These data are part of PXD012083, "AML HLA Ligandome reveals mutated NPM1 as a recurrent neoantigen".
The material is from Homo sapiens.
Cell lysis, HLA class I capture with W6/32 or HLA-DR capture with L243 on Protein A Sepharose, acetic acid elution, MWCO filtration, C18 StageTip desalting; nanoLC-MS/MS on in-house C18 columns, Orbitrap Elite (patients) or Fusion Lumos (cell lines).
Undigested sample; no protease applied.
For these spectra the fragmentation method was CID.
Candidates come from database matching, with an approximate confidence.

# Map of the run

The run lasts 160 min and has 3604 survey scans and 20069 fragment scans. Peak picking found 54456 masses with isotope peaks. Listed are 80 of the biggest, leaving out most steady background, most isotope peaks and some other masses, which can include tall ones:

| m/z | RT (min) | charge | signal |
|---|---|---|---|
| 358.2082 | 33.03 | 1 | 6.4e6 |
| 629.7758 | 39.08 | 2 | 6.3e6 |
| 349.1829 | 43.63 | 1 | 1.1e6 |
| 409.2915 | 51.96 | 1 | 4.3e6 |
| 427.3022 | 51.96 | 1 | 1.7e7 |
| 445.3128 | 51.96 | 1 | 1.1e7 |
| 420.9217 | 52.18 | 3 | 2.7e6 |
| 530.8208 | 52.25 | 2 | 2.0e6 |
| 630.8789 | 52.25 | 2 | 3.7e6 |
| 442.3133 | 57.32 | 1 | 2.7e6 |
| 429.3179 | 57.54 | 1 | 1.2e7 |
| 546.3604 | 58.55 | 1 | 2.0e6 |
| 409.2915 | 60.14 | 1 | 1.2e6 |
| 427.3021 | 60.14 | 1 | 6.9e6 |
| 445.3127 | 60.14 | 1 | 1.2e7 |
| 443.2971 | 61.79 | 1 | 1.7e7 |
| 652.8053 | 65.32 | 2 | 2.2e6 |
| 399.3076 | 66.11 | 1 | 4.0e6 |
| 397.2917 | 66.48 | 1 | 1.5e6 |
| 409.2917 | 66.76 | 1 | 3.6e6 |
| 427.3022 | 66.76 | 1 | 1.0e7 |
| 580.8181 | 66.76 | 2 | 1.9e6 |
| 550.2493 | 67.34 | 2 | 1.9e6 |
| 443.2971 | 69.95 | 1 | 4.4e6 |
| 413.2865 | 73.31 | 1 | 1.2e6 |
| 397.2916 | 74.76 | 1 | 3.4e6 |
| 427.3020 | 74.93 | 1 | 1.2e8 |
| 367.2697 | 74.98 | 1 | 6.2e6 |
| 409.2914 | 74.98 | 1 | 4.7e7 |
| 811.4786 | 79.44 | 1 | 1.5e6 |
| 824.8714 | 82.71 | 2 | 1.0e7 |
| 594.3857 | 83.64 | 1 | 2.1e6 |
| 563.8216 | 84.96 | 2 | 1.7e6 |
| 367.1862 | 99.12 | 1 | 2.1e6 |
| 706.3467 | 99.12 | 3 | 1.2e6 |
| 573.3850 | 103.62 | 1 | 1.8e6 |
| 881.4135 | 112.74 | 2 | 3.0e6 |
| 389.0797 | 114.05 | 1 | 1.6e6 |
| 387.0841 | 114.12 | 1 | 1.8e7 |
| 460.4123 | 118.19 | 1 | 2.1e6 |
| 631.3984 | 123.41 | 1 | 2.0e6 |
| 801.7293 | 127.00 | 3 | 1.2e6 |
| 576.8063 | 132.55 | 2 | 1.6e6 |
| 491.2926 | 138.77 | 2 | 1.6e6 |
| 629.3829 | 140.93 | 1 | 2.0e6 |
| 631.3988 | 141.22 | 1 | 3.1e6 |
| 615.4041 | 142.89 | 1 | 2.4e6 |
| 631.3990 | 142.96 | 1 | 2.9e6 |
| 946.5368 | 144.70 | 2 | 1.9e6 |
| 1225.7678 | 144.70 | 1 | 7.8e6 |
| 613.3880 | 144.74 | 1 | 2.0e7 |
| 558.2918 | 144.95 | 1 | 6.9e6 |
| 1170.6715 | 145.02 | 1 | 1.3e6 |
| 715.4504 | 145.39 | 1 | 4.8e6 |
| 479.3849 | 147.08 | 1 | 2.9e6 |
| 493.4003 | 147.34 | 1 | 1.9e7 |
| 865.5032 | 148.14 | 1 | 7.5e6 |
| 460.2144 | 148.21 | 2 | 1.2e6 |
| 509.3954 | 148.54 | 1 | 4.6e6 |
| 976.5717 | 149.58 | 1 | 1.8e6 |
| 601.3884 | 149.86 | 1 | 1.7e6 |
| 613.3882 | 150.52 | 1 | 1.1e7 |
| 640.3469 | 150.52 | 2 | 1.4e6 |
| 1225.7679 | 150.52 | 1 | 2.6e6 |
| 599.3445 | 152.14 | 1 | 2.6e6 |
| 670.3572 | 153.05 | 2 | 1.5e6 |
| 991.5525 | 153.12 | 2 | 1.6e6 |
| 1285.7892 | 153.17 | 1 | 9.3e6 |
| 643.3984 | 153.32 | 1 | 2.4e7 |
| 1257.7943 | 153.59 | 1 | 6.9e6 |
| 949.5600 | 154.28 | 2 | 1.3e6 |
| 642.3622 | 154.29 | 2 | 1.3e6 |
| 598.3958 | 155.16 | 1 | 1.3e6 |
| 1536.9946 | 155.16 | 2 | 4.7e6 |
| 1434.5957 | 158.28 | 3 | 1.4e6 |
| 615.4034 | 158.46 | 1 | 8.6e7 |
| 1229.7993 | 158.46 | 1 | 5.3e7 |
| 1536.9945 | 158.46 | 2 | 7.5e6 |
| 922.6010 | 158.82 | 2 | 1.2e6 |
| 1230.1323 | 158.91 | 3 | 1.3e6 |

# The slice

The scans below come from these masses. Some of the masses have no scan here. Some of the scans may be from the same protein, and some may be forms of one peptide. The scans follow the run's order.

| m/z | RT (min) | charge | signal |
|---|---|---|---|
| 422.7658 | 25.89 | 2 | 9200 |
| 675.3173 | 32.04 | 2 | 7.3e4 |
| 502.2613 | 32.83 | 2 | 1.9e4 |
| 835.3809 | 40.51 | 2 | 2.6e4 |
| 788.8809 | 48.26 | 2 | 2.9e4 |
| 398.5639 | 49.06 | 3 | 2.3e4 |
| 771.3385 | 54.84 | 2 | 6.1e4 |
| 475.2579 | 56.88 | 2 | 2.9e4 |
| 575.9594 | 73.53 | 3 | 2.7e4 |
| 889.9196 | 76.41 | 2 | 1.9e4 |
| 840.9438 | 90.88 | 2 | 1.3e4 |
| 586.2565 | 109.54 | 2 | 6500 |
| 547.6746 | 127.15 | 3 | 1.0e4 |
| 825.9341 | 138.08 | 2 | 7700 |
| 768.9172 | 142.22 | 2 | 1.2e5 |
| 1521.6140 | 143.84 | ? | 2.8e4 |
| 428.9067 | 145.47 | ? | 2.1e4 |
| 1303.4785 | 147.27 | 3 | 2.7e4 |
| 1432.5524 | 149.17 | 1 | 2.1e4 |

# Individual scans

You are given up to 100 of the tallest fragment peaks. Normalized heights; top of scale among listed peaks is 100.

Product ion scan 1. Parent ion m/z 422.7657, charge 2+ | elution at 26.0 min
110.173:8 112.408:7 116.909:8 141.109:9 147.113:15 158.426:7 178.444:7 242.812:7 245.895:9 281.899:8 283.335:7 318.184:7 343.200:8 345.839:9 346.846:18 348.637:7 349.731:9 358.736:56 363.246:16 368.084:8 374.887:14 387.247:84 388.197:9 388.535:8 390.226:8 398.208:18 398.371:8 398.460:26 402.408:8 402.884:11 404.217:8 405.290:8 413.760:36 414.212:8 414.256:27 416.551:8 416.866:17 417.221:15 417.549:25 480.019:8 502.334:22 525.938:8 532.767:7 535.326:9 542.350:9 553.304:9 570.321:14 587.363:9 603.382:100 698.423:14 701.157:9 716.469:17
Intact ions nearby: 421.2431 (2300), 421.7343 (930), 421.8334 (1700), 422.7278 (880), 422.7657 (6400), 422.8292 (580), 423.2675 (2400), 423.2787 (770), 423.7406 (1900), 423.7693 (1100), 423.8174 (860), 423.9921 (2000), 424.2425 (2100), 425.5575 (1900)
Assigned peaks: 147.113: y1 +K | 502.334: y4 +NLK | 603.382: y5 +T | 716.469: y6 +I | 358.736: y6^2 | 387.247: y7^2 +G | 343.200: b4 | 570.321: b6 +NL | 698.423: b7 +K | 349.731: y6-H2O^2 | 413.760: precursor-H2O^2 | 414.256: precursor-NH3^2
Potential peptides:
1. AGITNLKK (low, 45%)
2. GALKAEKK (very low, 25%)
3. QLTLNKK (very low, 20%)
Different peptides fit this precursor.

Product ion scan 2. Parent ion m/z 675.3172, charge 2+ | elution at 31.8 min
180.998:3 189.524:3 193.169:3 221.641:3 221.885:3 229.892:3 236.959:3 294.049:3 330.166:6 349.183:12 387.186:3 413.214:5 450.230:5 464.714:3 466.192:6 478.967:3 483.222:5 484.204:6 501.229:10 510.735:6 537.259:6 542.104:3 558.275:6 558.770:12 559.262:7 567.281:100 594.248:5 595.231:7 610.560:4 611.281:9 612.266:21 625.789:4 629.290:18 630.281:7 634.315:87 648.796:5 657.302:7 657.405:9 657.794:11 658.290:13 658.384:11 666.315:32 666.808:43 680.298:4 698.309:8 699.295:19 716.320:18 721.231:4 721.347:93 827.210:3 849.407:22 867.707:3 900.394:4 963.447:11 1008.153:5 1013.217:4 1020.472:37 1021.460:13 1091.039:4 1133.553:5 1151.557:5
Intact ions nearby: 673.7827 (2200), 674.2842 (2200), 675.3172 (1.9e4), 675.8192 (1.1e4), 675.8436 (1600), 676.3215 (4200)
Assigned peaks: 349.183: y3 +SSR | 450.230: y4 +T | 537.259: y5 +S | 634.315: y6 +P | 721.347: y7 +S | 849.407: y8 +Q | 963.447: y9 +N | 1020.472: y10 +G | 510.735: y10^2 | 1133.553: y11 +L | 567.281: y11^2 | 330.166: b3 +SEL | 387.186: b4 +G | 501.229: b5 +N | 629.290: b6 +Q | 716.320: b7 +S | 558.275: y11-H2O^2 | 558.770: y11-NH3^2 | 483.222: b5-H2O | 484.204: b5-NH3 | 611.281: b6-H2O | 612.266: b6-NH3 | 698.309: b7-H2O | 699.295: b7-NH3 | 666.315: precursor-H2O^2 | 666.808: precursor-NH3^2 | 413.214: internal-LGNQ
Potential peptides:
1. SELGNQSPSTSSR (very high, 99%)

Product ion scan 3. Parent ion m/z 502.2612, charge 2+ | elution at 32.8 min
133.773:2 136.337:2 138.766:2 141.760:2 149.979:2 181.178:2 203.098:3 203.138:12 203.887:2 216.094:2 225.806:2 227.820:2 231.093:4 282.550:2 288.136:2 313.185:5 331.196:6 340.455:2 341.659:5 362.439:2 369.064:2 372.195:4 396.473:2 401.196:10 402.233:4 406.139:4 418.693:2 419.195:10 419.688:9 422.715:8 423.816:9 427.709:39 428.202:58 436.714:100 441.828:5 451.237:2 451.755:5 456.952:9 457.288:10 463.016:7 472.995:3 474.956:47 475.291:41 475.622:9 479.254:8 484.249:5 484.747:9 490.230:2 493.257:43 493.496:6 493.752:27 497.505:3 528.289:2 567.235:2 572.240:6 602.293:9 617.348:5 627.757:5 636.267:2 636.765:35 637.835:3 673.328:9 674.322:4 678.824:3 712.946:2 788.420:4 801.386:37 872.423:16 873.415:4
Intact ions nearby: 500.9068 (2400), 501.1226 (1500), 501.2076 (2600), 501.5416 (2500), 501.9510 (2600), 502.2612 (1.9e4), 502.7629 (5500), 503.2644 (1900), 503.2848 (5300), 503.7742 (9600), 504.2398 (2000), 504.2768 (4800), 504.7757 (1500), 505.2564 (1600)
Assigned peaks: 203.138: y2 +AI | 331.196: y3 +Q | 402.233: y4 +A | 788.420: y7 +RET | 216.094: b2 +NT | 372.195: b3 +R | 602.293: b5 +ET | 673.328: b6 +A | 801.386: b7 +Q | 401.196: b7^2 | 872.423: b8 +A | 436.714: b8^2 | 313.185: y3-H2O | 427.709: b8-H2O^2 | 428.202: b8-NH3^2 | 493.257: precursor-H2O^2 | 493.752: precursor-NH3^2
Potential peptides:
1. NTRETAQAI (very high, 99%)

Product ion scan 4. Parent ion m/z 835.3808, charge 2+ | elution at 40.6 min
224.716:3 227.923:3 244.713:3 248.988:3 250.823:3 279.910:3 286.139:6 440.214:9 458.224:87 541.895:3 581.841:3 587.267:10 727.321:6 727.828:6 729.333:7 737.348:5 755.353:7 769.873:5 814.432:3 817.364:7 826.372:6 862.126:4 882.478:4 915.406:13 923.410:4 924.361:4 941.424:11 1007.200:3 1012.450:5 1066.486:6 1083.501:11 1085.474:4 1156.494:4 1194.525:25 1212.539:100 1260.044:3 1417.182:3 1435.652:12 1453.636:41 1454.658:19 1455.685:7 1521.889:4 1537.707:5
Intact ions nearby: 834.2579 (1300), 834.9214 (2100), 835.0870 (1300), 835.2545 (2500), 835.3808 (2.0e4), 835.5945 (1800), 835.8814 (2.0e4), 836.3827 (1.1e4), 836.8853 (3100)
Assigned peaks: 587.267: y6 | 729.333: y8 +AA | 915.406: y10 +GE | 458.224: b4 | 755.353: b7 +PAE | 941.424: b9 +GE | 1012.450: b10 +A | 1083.501: b11 +A | 1212.539: b12 +E | 1453.636: b15 +PGS | 727.321: b15^2 | 286.139: y3-H2O | 440.214: b4-H2O | 737.348: b7-H2O | 923.410: b9-H2O | 1066.486: b11-NH3 | 1194.525: b12-H2O | 1435.652: b15-H2O | 826.372: precursor-H2O^2 | 727.828: b15^2 isotope
Potential peptides:
1. EKEAPAEGEAAEPGSPT (high, 90%)

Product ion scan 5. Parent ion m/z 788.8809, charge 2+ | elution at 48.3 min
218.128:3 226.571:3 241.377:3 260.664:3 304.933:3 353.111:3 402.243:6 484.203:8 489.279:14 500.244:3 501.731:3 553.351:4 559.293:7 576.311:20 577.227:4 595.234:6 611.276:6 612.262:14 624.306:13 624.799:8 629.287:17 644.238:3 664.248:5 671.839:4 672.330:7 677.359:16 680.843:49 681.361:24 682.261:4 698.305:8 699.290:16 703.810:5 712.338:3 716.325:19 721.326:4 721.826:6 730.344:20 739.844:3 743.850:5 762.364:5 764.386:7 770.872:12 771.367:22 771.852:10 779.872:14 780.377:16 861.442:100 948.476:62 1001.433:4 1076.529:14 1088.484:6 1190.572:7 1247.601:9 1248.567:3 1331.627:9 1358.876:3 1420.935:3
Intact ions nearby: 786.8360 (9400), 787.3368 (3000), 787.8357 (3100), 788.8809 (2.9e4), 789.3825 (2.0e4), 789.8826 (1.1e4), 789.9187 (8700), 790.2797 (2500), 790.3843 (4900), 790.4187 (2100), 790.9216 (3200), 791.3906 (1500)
Compared with scan 2, the neutral mass is about 227.13 Da heavier. The peaks in common include scan 2's b6 and b7. Shifted by that mass: that scan's y3 to 576.311 (y5 here), y4 to 677.359 (y6 here), y5 to 764.386 (y7 here), y6 to 861.442 (y8 here), y7 to 948.476 (y9 here).
Assigned peaks: 402.243: y3 +RQV | 489.279: y4 +S | 576.311: y5 +S | 677.359: y6 +T | 764.386: y7 +S | 861.442: y8 +P | 948.476: y9 +S | 1076.529: y10 +Q | 1190.572: y11 +N | 1247.601: y12 +G | 624.306: y12^2 | 680.843: y13^2 +L | 629.287: b6 | 716.325: b7 +S | 1088.484: b11 | 1331.627: b13 +SR | 730.344: b14^2 +Q | 559.293: y5-NH3 | 671.839: y13-H2O^2 | 672.330: y13-NH3^2 | 484.203: b5-NH3 | 611.276: b6-H2O | 612.262: b6-NH3 | 698.305: b7-H2O | 699.290: b7-NH3 | 721.326: b14-H2O^2 | 721.826: b14-NH3^2 | 779.872: precursor-H2O^2 | 780.377: precursor-NH3^2
Potential peptides:
1. SELGNQSPSTSSRQV (very high, 99%)

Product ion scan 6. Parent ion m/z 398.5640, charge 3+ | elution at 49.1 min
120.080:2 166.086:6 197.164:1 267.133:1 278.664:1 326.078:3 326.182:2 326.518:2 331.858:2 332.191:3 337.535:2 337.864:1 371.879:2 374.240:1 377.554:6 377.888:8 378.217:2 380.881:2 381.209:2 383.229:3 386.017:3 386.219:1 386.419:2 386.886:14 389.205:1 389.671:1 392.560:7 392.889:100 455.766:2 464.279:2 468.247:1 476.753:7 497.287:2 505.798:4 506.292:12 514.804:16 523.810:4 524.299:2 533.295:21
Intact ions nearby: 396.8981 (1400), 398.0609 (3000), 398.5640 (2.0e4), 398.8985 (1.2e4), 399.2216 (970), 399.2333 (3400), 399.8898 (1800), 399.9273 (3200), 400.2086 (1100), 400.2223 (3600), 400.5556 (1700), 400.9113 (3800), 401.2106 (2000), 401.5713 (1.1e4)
Assigned peaks: 166.086: y1 +F | 267.133: y2 +T | 476.753: y7^2 | 533.295: y8^2 +L | 464.279: b7^2 | 514.804: b8^2 +T | 455.766: b7-NH3^2 | 505.798: b8-H2O^2 | 506.292: b8-NH3^2 | 392.560: precursor-H2O^3 | 392.889: precursor-NH3^3 | 120.080: imm(F)
Potential peptides:
1. KLWKRSQTF (high, 95%)

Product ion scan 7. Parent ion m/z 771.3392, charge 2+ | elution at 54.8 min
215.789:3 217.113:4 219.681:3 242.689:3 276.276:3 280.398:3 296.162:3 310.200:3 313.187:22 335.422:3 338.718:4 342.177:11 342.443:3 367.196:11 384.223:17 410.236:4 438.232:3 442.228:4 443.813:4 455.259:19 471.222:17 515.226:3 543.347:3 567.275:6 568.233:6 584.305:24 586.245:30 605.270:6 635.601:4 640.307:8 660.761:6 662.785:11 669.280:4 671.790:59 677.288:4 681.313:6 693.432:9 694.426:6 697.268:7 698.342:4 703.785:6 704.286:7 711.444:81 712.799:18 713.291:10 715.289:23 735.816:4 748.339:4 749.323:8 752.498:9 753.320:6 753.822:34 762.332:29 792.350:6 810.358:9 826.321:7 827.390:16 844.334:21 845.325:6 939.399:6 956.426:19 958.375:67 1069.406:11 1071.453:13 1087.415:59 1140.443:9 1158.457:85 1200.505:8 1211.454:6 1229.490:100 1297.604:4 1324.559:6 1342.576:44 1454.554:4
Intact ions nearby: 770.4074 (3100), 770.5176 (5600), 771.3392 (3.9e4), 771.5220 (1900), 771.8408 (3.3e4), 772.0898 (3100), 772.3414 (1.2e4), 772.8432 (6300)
Assigned peaks: 342.177: y3 +HSV | 471.222: y4 +E | 586.245: y5 +D | 715.289: y6 +E | 844.334: y7 +E | 958.375: y8 +N | 1087.415: y9 +E | 1158.457: y10 +A | 1229.490: y11 +A | 1342.576: y12 +I | 671.790: y12^2 | 735.816: y13^2 +Q | 313.187: b3 +AQI | 384.223: b4 +A | 455.259: b5 +A | 584.305: b6 +E | 698.342: b7 +N | 827.390: b8 +E | 956.426: b9 +E | 1071.453: b10 +D | 1200.505: b11 +E | 669.280: b12^2 +H | 712.799: b13^2 +S | 568.233: y5-H2O | 697.268: y6-H2O | 826.321: y7-H2O | 1069.406: y9-H2O | 1140.443: y10-H2O | 1324.559: y12-H2O | 662.785: y12-H2O^2 | 296.162: b3-NH3 | 367.196: b4-NH3 | 438.232: b5-NH3 | 567.275: b6-NH3 | 681.313: b7-NH3 | 810.358: b8-NH3 | 939.399: b9-NH3 | 660.761: b12-NH3^2 | 703.785: b13-H2O^2 | 704.286: b13-NH3^2 | 762.332: precursor-H2O^2
Potential peptides:
1. AQIAAENEEDEHSV (very high, 99%)

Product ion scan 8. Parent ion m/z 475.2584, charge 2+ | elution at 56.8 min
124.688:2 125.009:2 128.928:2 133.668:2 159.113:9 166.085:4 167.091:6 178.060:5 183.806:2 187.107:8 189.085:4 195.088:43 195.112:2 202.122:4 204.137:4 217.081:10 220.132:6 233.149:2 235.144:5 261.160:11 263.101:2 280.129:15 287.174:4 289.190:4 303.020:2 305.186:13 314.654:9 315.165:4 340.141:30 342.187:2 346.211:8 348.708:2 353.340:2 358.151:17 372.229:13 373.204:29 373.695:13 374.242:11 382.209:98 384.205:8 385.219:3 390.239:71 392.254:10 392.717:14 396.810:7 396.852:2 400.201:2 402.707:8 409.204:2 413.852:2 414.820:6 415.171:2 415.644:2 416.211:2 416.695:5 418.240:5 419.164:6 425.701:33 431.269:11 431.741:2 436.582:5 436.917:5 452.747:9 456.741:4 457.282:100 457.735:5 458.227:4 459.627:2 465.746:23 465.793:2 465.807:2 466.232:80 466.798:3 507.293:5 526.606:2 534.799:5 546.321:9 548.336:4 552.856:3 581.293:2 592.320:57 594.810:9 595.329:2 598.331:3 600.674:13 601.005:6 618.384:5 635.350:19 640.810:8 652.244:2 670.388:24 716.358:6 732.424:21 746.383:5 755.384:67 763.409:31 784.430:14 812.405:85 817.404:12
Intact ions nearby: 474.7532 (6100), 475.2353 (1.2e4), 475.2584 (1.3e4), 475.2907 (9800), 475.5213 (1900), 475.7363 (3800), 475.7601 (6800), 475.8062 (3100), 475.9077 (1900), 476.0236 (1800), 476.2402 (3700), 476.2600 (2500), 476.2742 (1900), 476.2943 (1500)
Assigned peaks: 166.085: y1 +F | 280.129: y2 +N | 507.293: y4 +KV | 635.350: y5 +Q | 763.409: y6 +Q | 382.209: y6^2 | 431.741: y7^2 +V | 187.107: b2 +SV | 315.165: b3 +Q | 670.388: b6 +QKV | 784.430: b7 +N | 392.717: b7^2 | 263.101: y2-NH3 | 746.383: y6-NH3 | 373.695: y6-NH3^2 | 384.205: b7-NH3^2 | 159.113: a2 | 287.174: a3 | 385.219: internal-QQK
Potential peptides:
1. SVQQKVNF (very high, 99%)

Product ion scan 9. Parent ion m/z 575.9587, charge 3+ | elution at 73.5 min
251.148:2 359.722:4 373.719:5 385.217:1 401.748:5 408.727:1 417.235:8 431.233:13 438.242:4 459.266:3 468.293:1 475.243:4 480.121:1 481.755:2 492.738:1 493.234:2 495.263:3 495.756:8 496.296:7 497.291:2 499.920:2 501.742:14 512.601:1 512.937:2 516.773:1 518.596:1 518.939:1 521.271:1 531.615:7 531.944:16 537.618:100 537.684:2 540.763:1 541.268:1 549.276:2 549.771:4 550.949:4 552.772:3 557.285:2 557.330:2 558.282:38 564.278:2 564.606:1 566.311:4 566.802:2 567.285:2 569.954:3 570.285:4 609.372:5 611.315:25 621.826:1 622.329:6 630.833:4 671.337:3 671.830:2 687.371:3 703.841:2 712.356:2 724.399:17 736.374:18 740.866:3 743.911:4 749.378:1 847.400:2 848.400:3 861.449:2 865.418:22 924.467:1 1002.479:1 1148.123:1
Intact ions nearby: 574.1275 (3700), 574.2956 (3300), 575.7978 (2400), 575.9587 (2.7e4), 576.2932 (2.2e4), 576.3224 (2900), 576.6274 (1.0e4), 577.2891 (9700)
Assigned peaks: 459.266: y4 | 622.329: y5 +Y | 736.374: y6 +N | 865.418: y7 +E | 1002.479: y8 +H | 501.742: y8^2 | 558.282: y9^2 +I | 671.337: y11^2 +PE | 749.378: y12^2 +R | 499.920: y12^3 | 537.618: y13^3 +I | 385.217: b3 +DIR | 611.315: b5 +PE | 724.399: b6 +I | 861.449: b7 +H | 431.233: b7^2 | 495.756: b8^2 +E | 552.772: b9^2 +N | 712.356: b11^2 +YR | 847.400: y7-H2O | 848.400: y7-NH3 | 492.738: y8-H2O^2 | 493.234: y8-NH3^2 | 549.276: y9-H2O^2 | 549.771: y9-NH3^2 | 740.866: y12-NH3^2 | 703.841: b11-NH3^2 | 569.954: precursor-H2O^3 | 570.285: precursor-NH3^3 | 251.148: internal-IH
Potential peptides:
1. DIRPEIHENYRING (very high, 99%)

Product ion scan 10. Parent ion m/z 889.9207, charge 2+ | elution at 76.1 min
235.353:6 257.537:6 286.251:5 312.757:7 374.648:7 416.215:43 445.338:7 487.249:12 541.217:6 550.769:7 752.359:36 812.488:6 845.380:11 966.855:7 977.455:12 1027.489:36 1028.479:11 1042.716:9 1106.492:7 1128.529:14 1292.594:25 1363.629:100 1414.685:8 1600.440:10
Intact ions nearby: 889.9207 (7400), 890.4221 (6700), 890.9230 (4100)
Assigned peaks: 416.215: y4 | 487.249: y5 +A | 1027.489: y9 | 1128.529: y10 +T | 752.359: b7 | 977.455: b9 +PQ | 1106.492: b10 +E | 1292.594: b11 +W | 1363.629: b12 +A
Potential peptides:
1. SSGYQKTPQEWAPQTA (high, 90%)

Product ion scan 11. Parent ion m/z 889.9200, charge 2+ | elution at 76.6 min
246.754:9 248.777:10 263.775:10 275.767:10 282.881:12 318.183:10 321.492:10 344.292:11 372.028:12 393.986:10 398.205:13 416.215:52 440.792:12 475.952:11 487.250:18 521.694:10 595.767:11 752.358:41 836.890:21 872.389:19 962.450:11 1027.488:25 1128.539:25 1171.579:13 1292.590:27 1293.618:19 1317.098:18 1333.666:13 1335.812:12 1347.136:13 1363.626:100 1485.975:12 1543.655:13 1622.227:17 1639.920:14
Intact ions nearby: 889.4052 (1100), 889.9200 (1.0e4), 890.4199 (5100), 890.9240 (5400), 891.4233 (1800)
The same precursor as scan 10. The peaks in common include that scan's b7, b11, b12, y4, y5, y9 and y10.
Assigned peaks: 416.215: y4 | 487.250: y5 +A | 1027.488: y9 | 1128.539: y10 +T | 752.358: b7 | 1292.590: b11 | 1363.626: b12 +A | 398.205: y4-H2O | 836.890: b15-NH3^2
Potential peptides:
1. SSGYQKTPQEWAPQTA (high, 90%)

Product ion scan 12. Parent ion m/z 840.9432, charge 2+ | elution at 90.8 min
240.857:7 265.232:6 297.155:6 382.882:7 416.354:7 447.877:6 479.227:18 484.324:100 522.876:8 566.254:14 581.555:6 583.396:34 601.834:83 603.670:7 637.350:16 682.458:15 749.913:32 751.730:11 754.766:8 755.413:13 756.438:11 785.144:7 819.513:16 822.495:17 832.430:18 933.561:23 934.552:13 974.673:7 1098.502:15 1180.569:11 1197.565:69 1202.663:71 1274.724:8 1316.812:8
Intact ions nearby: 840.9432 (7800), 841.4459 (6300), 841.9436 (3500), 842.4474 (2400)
Assigned peaks: 484.324: y4 | 583.396: y5 +V | 682.458: y6 +V | 819.513: y7 +H | 933.561: y8 +N | 1202.663: y11 +PGD | 601.834: y11^2 | 637.350: y12^2 +A | 749.913: y14^2 +PQ | 479.227: b5 | 1098.502: b11 | 1197.565: b12 +V | 832.430: precursor-NH3^2 | 297.155: internal-APQ | 566.254: internal-PQAPGD
Potential peptides:
1. (-17.03)-QAPQAPGDNHVVPVLR (very high, 99%)

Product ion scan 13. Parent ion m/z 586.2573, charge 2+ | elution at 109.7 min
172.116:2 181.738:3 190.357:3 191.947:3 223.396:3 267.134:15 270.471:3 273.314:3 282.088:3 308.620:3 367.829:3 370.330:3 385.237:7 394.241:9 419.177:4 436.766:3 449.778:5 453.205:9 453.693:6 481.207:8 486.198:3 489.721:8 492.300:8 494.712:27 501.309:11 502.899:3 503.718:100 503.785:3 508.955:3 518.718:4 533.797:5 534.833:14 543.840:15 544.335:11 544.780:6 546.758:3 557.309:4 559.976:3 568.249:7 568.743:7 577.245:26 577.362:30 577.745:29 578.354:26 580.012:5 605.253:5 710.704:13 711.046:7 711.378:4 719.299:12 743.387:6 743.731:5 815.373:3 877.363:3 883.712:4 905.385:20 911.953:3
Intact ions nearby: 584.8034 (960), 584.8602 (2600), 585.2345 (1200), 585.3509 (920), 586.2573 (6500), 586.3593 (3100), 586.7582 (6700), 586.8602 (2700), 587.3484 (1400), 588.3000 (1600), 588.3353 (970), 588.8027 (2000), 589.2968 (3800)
Assigned peaks: 267.134: y2 +TF | 453.205: y3 +W | 419.177: b4 | 605.253: b5 +W | 719.299: b6 +N | 905.385: b7 +W | 503.718: b8^2 +T | 494.712: b8-H2O^2 | 577.245: precursor-H2O^2 | 577.745: precursor-NH3^2
Potential peptides:
1. GSHHWNWTF (very high, 98%)

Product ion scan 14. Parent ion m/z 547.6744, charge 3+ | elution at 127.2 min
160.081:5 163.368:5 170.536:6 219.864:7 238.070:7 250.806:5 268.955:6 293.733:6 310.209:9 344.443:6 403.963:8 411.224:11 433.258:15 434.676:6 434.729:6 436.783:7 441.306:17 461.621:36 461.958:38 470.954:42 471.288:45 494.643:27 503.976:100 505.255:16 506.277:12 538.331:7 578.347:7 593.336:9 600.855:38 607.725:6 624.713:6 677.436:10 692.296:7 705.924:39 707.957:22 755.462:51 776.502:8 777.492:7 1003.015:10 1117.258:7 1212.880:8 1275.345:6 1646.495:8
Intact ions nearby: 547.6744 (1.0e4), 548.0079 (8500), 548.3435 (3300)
Assigned peaks: 441.306: y4 | 677.436: y6 +VH | 776.502: y7 +V | 707.957: y13^2 | 411.224: b4 | 433.258: b8^2 | 600.855: b11^2 +VVH | 705.924: b13^2 +PL | 755.462: b14^2 +V
Potential peptides:
1. PELAVQKVVVHPLVL (very high, 99%)

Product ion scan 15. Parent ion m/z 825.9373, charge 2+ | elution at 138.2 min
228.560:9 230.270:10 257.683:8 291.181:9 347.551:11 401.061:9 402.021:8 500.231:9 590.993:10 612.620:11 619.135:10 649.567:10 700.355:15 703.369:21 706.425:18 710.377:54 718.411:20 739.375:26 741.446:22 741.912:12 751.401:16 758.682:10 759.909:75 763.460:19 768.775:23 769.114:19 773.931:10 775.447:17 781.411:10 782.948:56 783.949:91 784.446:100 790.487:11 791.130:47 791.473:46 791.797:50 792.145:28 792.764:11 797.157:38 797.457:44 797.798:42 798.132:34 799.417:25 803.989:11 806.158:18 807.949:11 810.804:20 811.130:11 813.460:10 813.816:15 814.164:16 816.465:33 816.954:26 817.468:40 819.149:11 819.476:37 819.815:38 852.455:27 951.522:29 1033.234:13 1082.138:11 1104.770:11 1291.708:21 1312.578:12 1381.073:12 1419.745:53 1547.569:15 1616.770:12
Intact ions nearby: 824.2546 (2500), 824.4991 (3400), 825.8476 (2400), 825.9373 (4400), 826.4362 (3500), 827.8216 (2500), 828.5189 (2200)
Assigned peaks: 739.375: y6 | 852.455: y7 +I | 951.522: y8 +V | 500.231: b5 | 700.355: b7 +SL | 799.417: b8 +V | 1419.745: b13 | 710.377: b13^2 | 759.909: b14^2 +V | 781.411: b8-H2O | 751.401: b14-NH3^2
Potential peptides:
1. GLDVDSLVIEHIQVN (very high, 99%)

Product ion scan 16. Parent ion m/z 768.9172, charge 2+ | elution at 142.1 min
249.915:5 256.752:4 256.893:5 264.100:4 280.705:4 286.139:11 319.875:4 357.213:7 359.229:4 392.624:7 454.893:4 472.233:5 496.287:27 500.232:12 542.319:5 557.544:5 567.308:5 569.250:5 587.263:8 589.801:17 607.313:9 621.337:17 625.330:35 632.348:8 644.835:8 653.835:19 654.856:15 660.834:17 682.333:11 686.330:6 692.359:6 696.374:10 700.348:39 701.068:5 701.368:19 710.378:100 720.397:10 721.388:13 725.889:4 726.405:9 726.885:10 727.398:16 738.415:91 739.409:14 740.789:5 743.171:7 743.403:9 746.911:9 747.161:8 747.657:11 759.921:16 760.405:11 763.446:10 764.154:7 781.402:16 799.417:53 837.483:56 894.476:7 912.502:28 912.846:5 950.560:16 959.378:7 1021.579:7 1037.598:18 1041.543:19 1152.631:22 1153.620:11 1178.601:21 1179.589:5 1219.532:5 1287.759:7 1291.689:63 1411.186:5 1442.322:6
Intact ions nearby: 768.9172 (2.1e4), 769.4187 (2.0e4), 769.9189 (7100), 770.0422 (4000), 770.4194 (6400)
Compared with scan 15, the neutral mass is about 114.04 Da lighter. Shared peaks include that scan's b5, b7, b8 and b13^2. Moved by the same mass: scan 15's y6 to 625.330 (y5 here), y7 to 738.415 (y6 here), y8 to 837.483 (y7 here).
Assigned peaks: 359.229: y3 +IQV | 496.287: y4 +H | 625.330: y5 +E | 738.415: y6 +I | 837.483: y7 +V | 950.560: y8 +L | 1037.598: y9 +S | 1152.631: y10 +D | 286.139: b3 +GLD | 500.232: b5 +VD | 587.263: b6 +S | 700.348: b7 +L | 799.417: b8 +V | 912.502: b9 +I | 1041.543: b10 +E | 1178.601: b11 +H | 589.801: b11^2 | 1291.689: b12 +I | 710.378: b13^2 +Q | 607.313: y5-H2O | 720.397: y6-H2O | 721.388: y6-NH3 | 569.250: b6-H2O | 682.333: b7-H2O | 781.402: b8-H2O | 701.368: b13-H2O^2 | 759.921: precursor-H2O^2 | 760.405: precursor-NH3^2
Potential peptides:
1. GLDVDSLVIEHIQV (very high, 99%)

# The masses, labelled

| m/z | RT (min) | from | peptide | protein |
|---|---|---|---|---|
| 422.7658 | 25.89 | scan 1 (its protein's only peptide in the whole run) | AGITNLKK (only a guess) | LTF, if the peptide is right (rests on one peptide) |
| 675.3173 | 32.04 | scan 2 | SELGNQSPSTSSR | TOR1AIP1 |
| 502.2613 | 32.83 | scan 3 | NTRETAQAI | RPL17 |
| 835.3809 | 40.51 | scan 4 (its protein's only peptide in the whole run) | EKEAPAEGEAAEPGSPT | MARCKS (rests on one peptide) |
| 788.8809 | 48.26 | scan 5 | SELGNQSPSTSSRQV | TOR1AIP1 |
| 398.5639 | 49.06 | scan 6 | KLWKRSQTF | TOR1AIP1 |
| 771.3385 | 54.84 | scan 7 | AQIAAENEEDEHSV | ARHGDIA |
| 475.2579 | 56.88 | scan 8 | SVQQKVNF | TOR1AIP1 |
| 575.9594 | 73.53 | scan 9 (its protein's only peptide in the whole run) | DIRPEIHENYRING | ATP6V1G1 (rests on one peptide) |
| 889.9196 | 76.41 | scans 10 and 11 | SSGYQKTPQEWAPQTA | TOR1AIP1 |
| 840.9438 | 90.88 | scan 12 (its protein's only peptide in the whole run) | (-17.03)-QAPQAPGDNHVVPVLR | MVP (rests on one peptide) |
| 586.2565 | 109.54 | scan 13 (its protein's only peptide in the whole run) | GSHHWNWTF | SLC9A1 (rests on one peptide) |
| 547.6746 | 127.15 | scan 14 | PELAVQKVVVHPLVL | PSMD7 |
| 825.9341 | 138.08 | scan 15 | GLDVDSLVIEHIQVN | RPL17 |
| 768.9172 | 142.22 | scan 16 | GLDVDSLVIEHIQV | RPL17 |
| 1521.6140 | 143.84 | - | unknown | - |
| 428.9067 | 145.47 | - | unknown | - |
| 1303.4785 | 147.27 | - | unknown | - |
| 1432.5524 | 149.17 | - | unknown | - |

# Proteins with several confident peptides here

- Scans 2, 5, 6, 8, 10 and 11: 5 peptides of Torsin-1A-interacting protein 1 (TOR1AIP1, Q5JTV8). These scans cover residues 207-214, 280-295, 309-323 and 385-393 of its 583 residues.
- Scans 3, 15 and 16: 3 peptides of Large ribosomal subunit protein uL22 (RPL17, P18621). These scans cover residues 28-36 and 106-120 of its 184 residues.